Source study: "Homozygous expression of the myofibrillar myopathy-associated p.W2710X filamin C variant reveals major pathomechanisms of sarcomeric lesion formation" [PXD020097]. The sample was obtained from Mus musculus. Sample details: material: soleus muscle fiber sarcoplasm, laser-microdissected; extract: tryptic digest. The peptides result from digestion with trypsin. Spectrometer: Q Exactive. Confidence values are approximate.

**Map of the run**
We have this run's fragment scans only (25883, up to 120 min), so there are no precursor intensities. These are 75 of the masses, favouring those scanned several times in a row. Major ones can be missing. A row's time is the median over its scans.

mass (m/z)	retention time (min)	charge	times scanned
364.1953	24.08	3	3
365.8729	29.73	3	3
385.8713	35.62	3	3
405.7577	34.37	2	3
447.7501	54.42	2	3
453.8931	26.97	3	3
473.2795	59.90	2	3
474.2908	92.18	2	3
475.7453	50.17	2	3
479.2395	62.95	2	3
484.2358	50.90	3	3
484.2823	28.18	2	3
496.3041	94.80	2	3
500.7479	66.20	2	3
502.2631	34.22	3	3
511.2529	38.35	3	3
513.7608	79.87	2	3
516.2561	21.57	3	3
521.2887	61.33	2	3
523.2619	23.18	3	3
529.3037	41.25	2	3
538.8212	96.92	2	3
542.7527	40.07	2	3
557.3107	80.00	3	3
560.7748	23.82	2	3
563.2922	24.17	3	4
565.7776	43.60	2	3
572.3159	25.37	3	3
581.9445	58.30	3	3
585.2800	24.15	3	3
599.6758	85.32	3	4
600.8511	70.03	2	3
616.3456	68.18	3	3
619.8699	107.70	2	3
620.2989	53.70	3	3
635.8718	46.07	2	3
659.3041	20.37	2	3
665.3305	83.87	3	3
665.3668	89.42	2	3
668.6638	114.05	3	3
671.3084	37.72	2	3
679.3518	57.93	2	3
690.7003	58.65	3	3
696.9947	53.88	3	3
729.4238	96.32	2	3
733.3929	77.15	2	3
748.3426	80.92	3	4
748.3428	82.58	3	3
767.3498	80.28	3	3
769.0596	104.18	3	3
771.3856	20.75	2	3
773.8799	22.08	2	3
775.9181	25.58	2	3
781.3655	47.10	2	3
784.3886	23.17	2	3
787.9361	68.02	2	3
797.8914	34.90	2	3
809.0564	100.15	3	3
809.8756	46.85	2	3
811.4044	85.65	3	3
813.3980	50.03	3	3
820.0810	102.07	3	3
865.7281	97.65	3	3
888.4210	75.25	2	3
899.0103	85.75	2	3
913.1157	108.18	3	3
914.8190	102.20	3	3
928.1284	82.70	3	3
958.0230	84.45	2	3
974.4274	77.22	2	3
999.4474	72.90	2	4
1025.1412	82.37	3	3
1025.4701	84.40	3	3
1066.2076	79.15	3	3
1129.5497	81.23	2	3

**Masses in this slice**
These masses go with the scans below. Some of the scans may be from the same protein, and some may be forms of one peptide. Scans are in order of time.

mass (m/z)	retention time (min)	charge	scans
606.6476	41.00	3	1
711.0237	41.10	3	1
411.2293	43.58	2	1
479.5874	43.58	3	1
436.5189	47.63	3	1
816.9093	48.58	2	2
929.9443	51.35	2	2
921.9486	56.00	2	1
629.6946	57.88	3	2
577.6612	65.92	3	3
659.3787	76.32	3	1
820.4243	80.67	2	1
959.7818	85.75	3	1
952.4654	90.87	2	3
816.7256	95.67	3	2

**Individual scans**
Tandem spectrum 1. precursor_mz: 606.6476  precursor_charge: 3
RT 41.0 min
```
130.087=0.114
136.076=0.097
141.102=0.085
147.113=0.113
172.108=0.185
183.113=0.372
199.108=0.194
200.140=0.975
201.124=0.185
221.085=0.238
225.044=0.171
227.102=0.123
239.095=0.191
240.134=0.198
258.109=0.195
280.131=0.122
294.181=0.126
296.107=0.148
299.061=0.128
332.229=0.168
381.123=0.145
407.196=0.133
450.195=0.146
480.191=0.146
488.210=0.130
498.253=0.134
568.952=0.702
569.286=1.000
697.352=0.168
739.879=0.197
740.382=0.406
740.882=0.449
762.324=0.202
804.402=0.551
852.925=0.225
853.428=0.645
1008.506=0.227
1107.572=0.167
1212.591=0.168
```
Fragment matches: {"130.087": "y1-17", "147.113": "y1", "568.952": "y14^3+", "569.286": "y14^3+ isotope", "739.879": "y12^2+", "804.402": "y13^2+", "852.925": "y14^2+", "1008.506": "y8", "1107.572": "y9"}
Proposed sequence: IPEGEK(cam)VDFDDIQKK - very weak or IPEGE(cam)KVDFDDIQKK - very weak
Protein: Troponin T, fast skeletal muscle (Tnnt3, Q9QZ47), if the peptide is right

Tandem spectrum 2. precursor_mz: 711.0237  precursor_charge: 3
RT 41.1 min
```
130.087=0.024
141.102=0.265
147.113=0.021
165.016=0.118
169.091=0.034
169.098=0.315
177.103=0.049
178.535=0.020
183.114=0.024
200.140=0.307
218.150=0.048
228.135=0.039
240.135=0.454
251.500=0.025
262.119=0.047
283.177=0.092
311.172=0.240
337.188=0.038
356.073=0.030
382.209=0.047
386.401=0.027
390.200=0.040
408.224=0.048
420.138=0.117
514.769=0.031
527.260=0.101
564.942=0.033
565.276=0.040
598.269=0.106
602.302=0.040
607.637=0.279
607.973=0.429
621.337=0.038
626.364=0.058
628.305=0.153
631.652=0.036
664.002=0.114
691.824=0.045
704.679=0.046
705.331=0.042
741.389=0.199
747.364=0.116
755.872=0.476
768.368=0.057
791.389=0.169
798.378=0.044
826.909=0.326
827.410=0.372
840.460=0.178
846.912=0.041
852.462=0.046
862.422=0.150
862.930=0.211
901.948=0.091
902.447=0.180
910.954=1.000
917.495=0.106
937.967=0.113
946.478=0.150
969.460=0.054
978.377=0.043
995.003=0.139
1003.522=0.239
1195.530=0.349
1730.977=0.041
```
Fragment matches: no ion series assigned
Proposed sequence: not identified

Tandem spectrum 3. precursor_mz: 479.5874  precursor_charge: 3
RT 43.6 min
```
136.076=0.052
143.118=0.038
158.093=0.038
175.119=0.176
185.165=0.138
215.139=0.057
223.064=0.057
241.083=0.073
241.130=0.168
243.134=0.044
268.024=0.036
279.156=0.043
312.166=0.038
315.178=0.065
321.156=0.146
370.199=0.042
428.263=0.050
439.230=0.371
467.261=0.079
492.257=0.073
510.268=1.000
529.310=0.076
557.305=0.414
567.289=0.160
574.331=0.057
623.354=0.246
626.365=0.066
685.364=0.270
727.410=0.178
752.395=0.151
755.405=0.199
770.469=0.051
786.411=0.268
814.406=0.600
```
Fragment matches: {"136.076": "imm Y", "158.093": "b2^2+", "175.119": "y1", "215.139": "internal-LE-28", "243.134": "internal-LE", "279.156": "b4^2+", "315.178": "b2", "321.156": "y2-17", "428.263": "b3", "439.230": "y3", "492.257": "y4-18", "510.268": "y4", "529.310": "a4", "557.305": "b4", "623.354": "y5", "685.364": "b5", "752.395": "y6", "786.411": "a6", "814.406": "b6"}
Proposed sequence: (cam)-TRLEQEIATYR - moderate
Protein: Keratin, type I cytoskeletal 14 (KRT14, P02533, Homo sapiens) (or a close relative), a common contaminant, if the peptide is right

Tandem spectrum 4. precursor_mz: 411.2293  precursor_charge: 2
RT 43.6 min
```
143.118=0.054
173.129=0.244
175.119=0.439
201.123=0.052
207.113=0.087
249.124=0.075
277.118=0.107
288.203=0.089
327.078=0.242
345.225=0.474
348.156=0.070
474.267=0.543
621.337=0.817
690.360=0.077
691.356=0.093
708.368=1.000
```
Fragment matches: {"173.129": "a2", "175.119": "y1", "201.123": "b2", "249.124": "internal-FE-28", "277.118": "internal-FE", "345.225": "y3", "348.156": "internal-FEA", "474.267": "y4", "621.337": "y5", "690.360": "y6-18", "708.368": "y6"}
Proposed sequence: LSFEAVR - very strong
Protein: Stromal interaction molecule 1 (Stim1, P70302)

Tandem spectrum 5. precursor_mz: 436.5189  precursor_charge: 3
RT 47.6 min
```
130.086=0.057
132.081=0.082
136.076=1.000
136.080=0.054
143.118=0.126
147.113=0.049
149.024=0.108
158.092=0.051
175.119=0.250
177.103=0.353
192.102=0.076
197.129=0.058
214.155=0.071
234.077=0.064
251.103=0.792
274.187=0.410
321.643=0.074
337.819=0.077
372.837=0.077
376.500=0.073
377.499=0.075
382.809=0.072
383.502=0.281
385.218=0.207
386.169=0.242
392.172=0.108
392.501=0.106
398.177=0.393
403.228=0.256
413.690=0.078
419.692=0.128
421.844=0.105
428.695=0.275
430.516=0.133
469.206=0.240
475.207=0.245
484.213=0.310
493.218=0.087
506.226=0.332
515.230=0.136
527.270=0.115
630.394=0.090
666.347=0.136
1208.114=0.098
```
Fragment matches: no ion series assigned
Proposed sequence: no confident match

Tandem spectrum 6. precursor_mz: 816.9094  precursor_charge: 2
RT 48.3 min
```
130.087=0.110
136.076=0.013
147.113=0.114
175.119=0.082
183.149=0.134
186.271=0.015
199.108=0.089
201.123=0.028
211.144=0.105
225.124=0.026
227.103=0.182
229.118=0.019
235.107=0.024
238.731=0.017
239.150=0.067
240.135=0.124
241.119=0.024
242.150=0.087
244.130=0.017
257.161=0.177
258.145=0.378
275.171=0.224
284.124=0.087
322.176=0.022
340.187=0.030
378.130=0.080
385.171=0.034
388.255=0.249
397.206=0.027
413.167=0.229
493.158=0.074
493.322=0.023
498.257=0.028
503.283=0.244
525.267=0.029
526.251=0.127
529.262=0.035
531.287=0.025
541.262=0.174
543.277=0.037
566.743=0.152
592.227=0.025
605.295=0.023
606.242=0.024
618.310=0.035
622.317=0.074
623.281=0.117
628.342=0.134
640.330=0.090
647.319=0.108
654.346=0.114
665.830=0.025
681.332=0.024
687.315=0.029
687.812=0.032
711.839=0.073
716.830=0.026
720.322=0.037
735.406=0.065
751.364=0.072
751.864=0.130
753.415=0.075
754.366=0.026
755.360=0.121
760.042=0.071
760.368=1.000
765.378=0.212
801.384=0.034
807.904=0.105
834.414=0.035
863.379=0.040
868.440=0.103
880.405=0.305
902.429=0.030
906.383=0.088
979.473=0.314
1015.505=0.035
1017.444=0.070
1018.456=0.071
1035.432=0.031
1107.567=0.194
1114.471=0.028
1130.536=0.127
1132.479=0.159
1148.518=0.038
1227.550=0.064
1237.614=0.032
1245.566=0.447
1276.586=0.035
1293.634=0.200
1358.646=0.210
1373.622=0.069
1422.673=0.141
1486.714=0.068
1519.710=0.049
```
Fragment matches: {"130.087": "y1-17", "147.113": "y1", "183.149": "a2", "199.108": "internal-PE-28", "201.123": "internal-DI-28", "211.144": "b2", "227.103": "internal-PE", "229.118": "internal-DI", "242.150": "internal-IQ", "257.161": "y2-18", "258.145": "y2-17", "275.171": "y2", "284.124": "internal-PEG", "322.176": "b3-18", "340.187": "b3", "378.130": "internal-DFD", "388.255": "y3", "397.206": "b4", "413.167": "internal-PEGE", "493.158": "internal-DFDD", "498.257": "a5", "503.283": "y4", "526.251": "b5", "541.262": "internal-PEGEK", "618.310": "y5", "623.281": "b11^2+", "640.330": "internal-PEGEKV", "647.319": "y11^2+", "654.346": "b6", "711.839": "y12^2+", "735.406": "b7-18", "751.364": "y13-18^2+", "751.864": "y13-18^2+ isotope", "753.415": "b7", "760.368": "y13^2+", "765.378": "y6", "807.904": "prec-18^2+", "863.379": "y7-17", "868.440": "b8", "880.405": "y7", "979.473": "y8", "1015.505": "b9", "1107.567": "y9", "1130.536": "b10", "1227.550": "b11-18", "1245.566": "b11", "1293.634": "y11", "1358.646": "b12", "1422.673": "y12", "1486.714": "b13"}
Proposed sequence: IPEGEKVDFDDIQK - very strong
Protein: Troponin T, fast skeletal muscle (Tnnt3, Q9QZ47)

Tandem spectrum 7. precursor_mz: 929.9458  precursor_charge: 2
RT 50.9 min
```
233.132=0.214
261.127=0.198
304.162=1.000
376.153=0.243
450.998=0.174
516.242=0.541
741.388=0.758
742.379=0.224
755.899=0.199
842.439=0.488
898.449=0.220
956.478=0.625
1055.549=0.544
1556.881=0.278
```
Fragment matches: {"233.132": "a2", "261.127": "b2", "304.162": "y2", "376.153": "b3", "516.242": "y4", "741.388": "y6", "742.379": "y13^2+", "842.439": "y7", "956.478": "y8", "1055.549": "y9"}
Proposed sequence: M(ox)LDAEDIVNTPKPDER - very strong
Protein: Alpha-actinin-2 (Actn2, Q9JI91)

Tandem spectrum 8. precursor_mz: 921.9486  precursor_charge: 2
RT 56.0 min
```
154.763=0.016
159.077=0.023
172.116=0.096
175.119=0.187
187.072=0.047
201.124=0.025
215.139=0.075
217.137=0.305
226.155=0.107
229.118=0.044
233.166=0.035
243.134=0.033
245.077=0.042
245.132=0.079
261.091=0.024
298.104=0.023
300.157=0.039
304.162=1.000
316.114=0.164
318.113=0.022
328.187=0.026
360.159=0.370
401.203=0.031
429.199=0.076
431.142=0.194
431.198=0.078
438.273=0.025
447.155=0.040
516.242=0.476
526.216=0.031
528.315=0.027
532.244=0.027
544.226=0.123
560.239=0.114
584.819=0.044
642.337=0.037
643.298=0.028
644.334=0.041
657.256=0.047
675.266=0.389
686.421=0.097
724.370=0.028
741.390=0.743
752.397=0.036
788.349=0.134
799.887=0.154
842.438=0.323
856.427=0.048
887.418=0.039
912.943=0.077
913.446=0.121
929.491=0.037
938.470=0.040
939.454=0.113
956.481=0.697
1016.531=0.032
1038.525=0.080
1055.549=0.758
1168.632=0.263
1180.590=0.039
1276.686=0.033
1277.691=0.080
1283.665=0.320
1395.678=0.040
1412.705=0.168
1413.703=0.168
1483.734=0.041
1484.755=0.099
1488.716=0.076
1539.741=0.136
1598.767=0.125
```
Compared with scan 7, the neutral mass is about 15.99 Da lighter. Recurring here: scan 7's y2, y4, y6, y7, y8 and y9. Moved by the same mass: scan 7's b2 to 245.132, b3 to 360.159.
Fragment matches: {"159.077": "internal-DA-28", "175.119": "y1", "187.072": "internal-DA", "201.124": "internal-LD-28", "217.137": "a2", "226.155": "internal-PK", "229.118": "internal-LD", "245.077": "internal-ED", "245.132": "b2", "298.104": "internal-DAE-18", "300.157": "internal-LDA", "304.162": "y2", "316.114": "internal-DAE", "328.187": "internal-DIV", "360.159": "b3", "429.199": "internal-LDAE", "431.142": "internal-DAED", "431.198": "b4", "516.242": "y4", "532.244": "a5", "560.239": "b5", "584.819": "y10^2+", "642.337": "y11^2+", "644.334": "y5", "657.256": "b6-18", "675.266": "b6", "724.370": "y6-17", "741.390": "y6", "788.349": "b7", "799.887": "y14^2+", "842.438": "y7", "856.427": "y15^2+", "887.418": "b8", "912.943": "prec-18^2+", "913.446": "prec-18^2+ isotope", "938.470": "y8-18", "939.454": "y8-17", "956.481": "y8", "1038.525": "y9-17", "1055.549": "y9", "1168.632": "y10", "1283.665": "y11", "1395.678": "y12-17", "1412.705": "y12", "1413.703": "y12 isotope", "1483.734": "y13", "1539.741": "b14", "1598.767": "y14"}
Proposed sequence: MLDAEDIVNTPKPDER - very strong
Protein: Alpha-actinin-2 (Actn2, Q9JI91)

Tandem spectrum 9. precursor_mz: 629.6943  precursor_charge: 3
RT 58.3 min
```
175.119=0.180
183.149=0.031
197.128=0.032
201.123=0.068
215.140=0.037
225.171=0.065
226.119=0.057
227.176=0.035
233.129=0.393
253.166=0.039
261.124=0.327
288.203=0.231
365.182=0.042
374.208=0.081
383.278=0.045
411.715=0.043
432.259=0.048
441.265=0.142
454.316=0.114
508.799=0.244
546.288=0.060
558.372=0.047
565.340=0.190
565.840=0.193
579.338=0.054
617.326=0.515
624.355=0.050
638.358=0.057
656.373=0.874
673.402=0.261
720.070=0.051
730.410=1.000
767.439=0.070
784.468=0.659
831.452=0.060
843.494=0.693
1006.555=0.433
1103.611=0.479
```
Fragment matches: {"175.119": "y1", "227.176": "internal-IL", "233.129": "internal-PY-28", "253.166": "b2-17", "261.124": "internal-PY", "288.203": "y2", "374.208": "internal-PYI", "383.278": "b3", "432.259": "b8-18^2+", "441.265": "b8^2+", "454.316": "b4", "546.288": "y4", "579.338": "b10^2+", "617.326": "y5", "638.358": "b6-18", "656.373": "b6", "730.410": "y6", "767.439": "b7-17", "784.468": "b7", "843.494": "y7", "1006.555": "y8", "1103.611": "y9"}
Proposed sequence: RILASDKPYILAEELR - very strong
Protein: Alpha-actinin-2 (Actn2, Q9JI91)

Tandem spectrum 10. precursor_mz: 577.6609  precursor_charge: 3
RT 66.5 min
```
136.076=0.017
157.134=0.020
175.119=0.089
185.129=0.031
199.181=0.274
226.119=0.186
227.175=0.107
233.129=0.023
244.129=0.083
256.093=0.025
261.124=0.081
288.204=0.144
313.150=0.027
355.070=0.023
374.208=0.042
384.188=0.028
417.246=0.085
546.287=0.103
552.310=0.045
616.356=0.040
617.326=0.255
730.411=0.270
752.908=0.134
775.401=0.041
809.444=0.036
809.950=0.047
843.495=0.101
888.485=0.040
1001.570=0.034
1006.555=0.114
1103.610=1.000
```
Relative to scan 9, the neutral mass is about 156.10 Da lighter. The peaks in common include that scan's y1, y2, y4, y5, y6, y7, y8 and y9. Shifted by that mass: that scan's b3 to 227.175 (b2 here).
Fragment matches: {"136.076": "imm Y", "157.134": "internal-LA-28", "175.119": "y1", "185.129": "internal-LA", "199.181": "a2", "227.175": "b2", "233.129": "internal-PY-28", "244.129": "internal-DK", "261.124": "internal-PY", "288.204": "y2", "374.208": "internal-PYI", "417.246": "y3", "546.287": "y4", "552.310": "y9^2+", "616.356": "y10^2+", "617.326": "y5", "730.411": "y6", "752.908": "y13^2+", "809.444": "y14^2+", "809.950": "y14^2+ isotope", "843.495": "y7", "888.485": "b8", "1001.570": "b9", "1006.555": "y8", "1103.610": "y9"}
Proposed sequence: ILASDKPYILAEELR - very strong
Protein: Alpha-actinin-2 (Actn2, Q9JI91)

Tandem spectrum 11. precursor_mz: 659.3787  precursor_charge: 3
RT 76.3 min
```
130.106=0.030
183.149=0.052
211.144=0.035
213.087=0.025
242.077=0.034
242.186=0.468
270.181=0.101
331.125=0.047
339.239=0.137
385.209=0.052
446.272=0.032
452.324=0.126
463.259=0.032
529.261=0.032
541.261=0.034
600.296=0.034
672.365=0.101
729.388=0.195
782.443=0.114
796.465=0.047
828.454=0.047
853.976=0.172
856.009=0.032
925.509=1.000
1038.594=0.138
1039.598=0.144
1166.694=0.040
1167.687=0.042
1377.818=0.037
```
Fragment matches: {"183.149": "internal-PI-28", "211.144": "internal-PI", "242.186": "a2", "270.181": "b2", "331.125": "internal-DSGA", "339.239": "internal-PIK", "385.209": "b3", "446.272": "y4", "452.324": "internal-PIKI", "463.259": "y9^2+", "529.261": "b5", "600.296": "b6", "672.365": "y6", "729.388": "y7", "796.465": "y16^2+", "828.454": "y8", "853.976": "y17^2+", "925.509": "y9", "1038.594": "y10", "1039.598": "y10 isotope", "1166.694": "y11", "1167.687": "y11 isotope"}
Proposed sequence: (cam)-VLDSGAPIKIPVGPETLGR - moderate
Protein: ATP synthase F(1) complex catalytic subunit beta, mitochondrial (Atp5f1b, P56480), if the peptide is right

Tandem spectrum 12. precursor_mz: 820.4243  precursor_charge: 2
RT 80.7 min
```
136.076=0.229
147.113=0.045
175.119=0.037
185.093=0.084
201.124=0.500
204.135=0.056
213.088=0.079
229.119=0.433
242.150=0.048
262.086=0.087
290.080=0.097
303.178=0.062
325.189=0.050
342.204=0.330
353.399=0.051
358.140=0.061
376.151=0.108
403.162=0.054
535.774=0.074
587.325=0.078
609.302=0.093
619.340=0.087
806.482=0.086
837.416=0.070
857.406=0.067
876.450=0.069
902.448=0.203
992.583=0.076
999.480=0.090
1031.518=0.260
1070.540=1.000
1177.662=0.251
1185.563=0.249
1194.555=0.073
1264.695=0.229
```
Fragment matches: {"175.119": "y1", "185.093": "internal-DP-28", "201.124": "a2", "213.088": "internal-DP", "229.119": "b2", "303.178": "y2", "342.204": "b3", "535.774": "y8^2+", "587.325": "y4", "902.448": "y6", "1070.540": "y8", "1185.563": "y9"}
Proposed sequence: DLLLDPAWEK(fo)QQR - strong
Protein: Alpha-actinin-2 (Actn2, Q9JI91) (or a close relative)

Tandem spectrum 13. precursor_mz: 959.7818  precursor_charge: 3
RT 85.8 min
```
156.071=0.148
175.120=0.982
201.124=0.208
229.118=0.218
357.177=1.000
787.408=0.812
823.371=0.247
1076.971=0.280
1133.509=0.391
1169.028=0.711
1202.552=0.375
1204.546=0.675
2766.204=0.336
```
Fragment matches: {"175.120": "y1", "201.124": "a2", "229.118": "b2", "357.177": "b3", "787.408": "y7", "1076.971": "y18^2+", "1133.509": "y19^2+", "1169.028": "y20^2+", "1202.552": "y10", "1204.546": "y21^2+"}
Proposed sequence: VEQIAAIAQELNELDYHDAVNVNDR + a calcium ion in place of two protons (+37.947 Da) (site open) - weak
Protein: Alpha-actinin-2 (Actn2, Q9JI91), if the peptide is right

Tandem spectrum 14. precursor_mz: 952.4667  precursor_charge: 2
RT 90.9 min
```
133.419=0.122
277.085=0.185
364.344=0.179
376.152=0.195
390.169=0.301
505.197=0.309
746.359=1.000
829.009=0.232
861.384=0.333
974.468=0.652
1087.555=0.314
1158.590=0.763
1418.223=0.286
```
Fragment matches: {"277.085": "internal-M(ox)E", "376.152": "b3", "390.169": "internal-LM(ox)E", "505.197": "b4", "746.359": "y6", "861.384": "y7", "974.468": "y8", "1087.555": "y9"}
Proposed sequence: DLM(ox)ELQALIDSHFEAR - strong
Protein: Troponin T, fast skeletal muscle (Tnnt3, Q9QZ47)

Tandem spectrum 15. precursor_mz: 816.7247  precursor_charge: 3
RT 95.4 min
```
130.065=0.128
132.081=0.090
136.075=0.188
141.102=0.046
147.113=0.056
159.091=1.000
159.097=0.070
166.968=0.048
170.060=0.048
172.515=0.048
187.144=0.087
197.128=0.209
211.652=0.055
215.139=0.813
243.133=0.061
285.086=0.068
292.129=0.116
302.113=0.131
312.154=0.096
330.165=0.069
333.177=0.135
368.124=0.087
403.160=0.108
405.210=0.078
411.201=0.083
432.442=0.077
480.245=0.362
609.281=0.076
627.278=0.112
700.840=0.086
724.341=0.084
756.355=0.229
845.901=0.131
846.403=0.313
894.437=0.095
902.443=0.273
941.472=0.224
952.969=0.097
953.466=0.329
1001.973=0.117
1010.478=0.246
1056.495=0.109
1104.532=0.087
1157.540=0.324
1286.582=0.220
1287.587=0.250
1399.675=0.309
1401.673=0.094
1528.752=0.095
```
Fragment matches: {"136.075": "imm Y", "147.113": "y1", "159.091": "imm W", "215.139": "a2", "243.133": "b2", "292.129": "internal-YQ", "302.113": "internal-WD", "312.154": "internal-DTL-18", "330.165": "internal-DTL", "333.177": "y3", "403.160": "internal-WDT", "405.210": "internal-LYQ", "411.201": "b3-18", "480.245": "y4", "609.281": "y5", "627.278": "b5-18", "756.355": "y6", "845.901": "y13^2+", "902.443": "y14^2+", "941.472": "y7", "952.969": "y15^2+", "1001.973": "y16-17^2+", "1010.478": "y16^2+", "1056.495": "y8", "1157.540": "y9", "1286.582": "y10", "1287.587": "y10 isotope", "1399.675": "y11"}
Proposed sequence: ELWDTLYQLETDK(cam)FEFGEK - strong
Protein: Troponin T, fast skeletal muscle (Tnnt3, Q9QZ47)

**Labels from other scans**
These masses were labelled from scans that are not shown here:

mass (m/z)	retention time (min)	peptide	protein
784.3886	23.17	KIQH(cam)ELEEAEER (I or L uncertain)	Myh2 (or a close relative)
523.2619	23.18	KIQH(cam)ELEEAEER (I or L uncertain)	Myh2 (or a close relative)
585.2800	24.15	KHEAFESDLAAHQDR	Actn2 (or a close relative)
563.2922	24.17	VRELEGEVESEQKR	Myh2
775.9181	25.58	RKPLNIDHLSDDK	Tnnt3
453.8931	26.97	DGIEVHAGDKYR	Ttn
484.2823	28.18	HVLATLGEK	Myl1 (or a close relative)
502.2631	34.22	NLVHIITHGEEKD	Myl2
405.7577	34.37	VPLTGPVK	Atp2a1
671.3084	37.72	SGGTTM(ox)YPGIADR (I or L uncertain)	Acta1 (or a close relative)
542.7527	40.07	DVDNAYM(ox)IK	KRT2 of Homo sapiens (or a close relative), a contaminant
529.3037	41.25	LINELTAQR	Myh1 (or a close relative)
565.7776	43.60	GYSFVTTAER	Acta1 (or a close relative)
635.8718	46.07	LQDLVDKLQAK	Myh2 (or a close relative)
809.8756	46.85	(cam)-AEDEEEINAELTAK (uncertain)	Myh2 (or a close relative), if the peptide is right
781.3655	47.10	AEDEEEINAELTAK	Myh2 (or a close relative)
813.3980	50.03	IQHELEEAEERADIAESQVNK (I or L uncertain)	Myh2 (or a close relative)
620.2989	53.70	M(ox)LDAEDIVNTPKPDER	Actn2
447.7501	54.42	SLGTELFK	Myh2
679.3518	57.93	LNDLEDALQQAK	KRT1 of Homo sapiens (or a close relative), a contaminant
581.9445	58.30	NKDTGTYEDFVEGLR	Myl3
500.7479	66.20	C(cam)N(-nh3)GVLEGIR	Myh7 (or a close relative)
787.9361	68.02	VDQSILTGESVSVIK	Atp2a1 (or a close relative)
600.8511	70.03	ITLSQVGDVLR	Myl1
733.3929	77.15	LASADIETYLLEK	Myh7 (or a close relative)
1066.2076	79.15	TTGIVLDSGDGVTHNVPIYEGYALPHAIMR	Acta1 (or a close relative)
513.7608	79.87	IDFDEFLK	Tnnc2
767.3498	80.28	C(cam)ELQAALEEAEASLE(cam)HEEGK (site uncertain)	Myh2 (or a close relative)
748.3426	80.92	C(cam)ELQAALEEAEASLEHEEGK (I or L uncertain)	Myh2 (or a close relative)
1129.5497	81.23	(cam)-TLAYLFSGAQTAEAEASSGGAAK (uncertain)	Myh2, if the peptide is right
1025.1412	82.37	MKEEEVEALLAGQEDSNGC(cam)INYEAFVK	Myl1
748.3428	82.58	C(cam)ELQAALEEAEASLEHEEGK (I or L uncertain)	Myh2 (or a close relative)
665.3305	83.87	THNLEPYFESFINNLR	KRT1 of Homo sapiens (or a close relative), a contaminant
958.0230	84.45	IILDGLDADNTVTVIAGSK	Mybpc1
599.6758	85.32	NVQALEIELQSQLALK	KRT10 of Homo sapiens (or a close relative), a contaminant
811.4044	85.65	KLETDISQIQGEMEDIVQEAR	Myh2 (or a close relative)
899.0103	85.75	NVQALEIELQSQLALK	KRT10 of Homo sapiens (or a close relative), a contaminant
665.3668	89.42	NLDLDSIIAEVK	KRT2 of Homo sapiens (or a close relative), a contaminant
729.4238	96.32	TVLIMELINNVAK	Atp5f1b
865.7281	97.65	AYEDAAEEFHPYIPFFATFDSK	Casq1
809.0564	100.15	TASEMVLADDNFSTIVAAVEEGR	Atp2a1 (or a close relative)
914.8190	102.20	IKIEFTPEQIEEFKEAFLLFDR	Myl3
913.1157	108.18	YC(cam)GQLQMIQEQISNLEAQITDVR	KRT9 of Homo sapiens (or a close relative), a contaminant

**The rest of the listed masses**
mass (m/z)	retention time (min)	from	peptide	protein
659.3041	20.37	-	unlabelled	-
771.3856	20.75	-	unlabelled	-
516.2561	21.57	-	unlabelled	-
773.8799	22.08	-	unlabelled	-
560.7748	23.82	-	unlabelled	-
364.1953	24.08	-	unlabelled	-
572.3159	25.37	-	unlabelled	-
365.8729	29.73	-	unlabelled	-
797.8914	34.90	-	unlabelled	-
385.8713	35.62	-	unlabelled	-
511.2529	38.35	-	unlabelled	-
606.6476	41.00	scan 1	IPEGEK(cam)VDFDDIQKK (only a guess)	Tnnt3, if the peptide is right
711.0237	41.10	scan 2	unlabelled	-
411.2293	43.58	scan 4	LSFEAVR	Stim1
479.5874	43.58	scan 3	(cam)-TRLEQEIATYR (uncertain)	KRT14 of Homo sapiens (or a close relative), a contaminant, if the peptide is right
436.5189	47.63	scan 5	unlabelled	-
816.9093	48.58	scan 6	IPEGEKVDFDDIQK	Tnnt3
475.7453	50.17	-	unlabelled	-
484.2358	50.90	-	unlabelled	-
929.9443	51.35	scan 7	M(ox)LDAEDIVNTPKPDER	Actn2
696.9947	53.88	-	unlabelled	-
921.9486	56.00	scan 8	MLDAEDIVNTPKPDER	Actn2
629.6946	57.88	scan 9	RILASDKPYILAEELR	Actn2
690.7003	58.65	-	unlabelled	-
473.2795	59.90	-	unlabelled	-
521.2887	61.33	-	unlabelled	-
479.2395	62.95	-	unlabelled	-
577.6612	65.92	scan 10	ILASDKPYILAEELR	Actn2
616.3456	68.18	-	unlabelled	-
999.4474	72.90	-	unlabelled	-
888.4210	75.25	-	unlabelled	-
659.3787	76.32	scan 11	(cam)-VLDSGAPIKIPVGPETLGR (uncertain)	Atp5f1b, if the peptide is right
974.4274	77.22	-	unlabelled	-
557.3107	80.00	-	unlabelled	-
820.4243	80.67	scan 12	DLLLDPAWEK(fo)QQR	Actn2 (or a close relative)
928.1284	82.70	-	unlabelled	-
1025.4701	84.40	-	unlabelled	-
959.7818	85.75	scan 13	VEQIAAIAQELNELDYHDAVNVNDR with a calcium ion in place of two protons (+37.947 Da); the site is not settled (only a guess)	Actn2, if the peptide is right
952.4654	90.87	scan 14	DLM(ox)ELQALIDSHFEAR	Tnnt3
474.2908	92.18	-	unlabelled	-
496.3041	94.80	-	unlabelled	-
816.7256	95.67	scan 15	ELWDTLYQLETDK(cam)FEFGEK	Tnnt3
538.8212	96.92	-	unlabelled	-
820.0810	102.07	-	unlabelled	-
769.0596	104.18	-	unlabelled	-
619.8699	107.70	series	likely a PEG-type polymer or detergent, one of a series 44.026 Da apart in neutral mass	-
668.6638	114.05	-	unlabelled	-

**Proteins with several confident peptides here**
- Scans 6, 14 and 15: 3 peptides of Troponin T, fast skeletal muscle (Tnnt3, Q9QZ47). These scans cover residues 62-75, 81-96 and 216-234 of its 272 residues. Scan 1 may belong here too.
- Scans 7, 8, 9, 10 and 12: 4 peptides of Alpha-actinin-2 (Actn2, Q9JI91). These scans cover residues 29-41, 228-243 and 836-851 of its 894 residues. 1 of the peptides could also come from a close relative. Scan 13 may belong here too.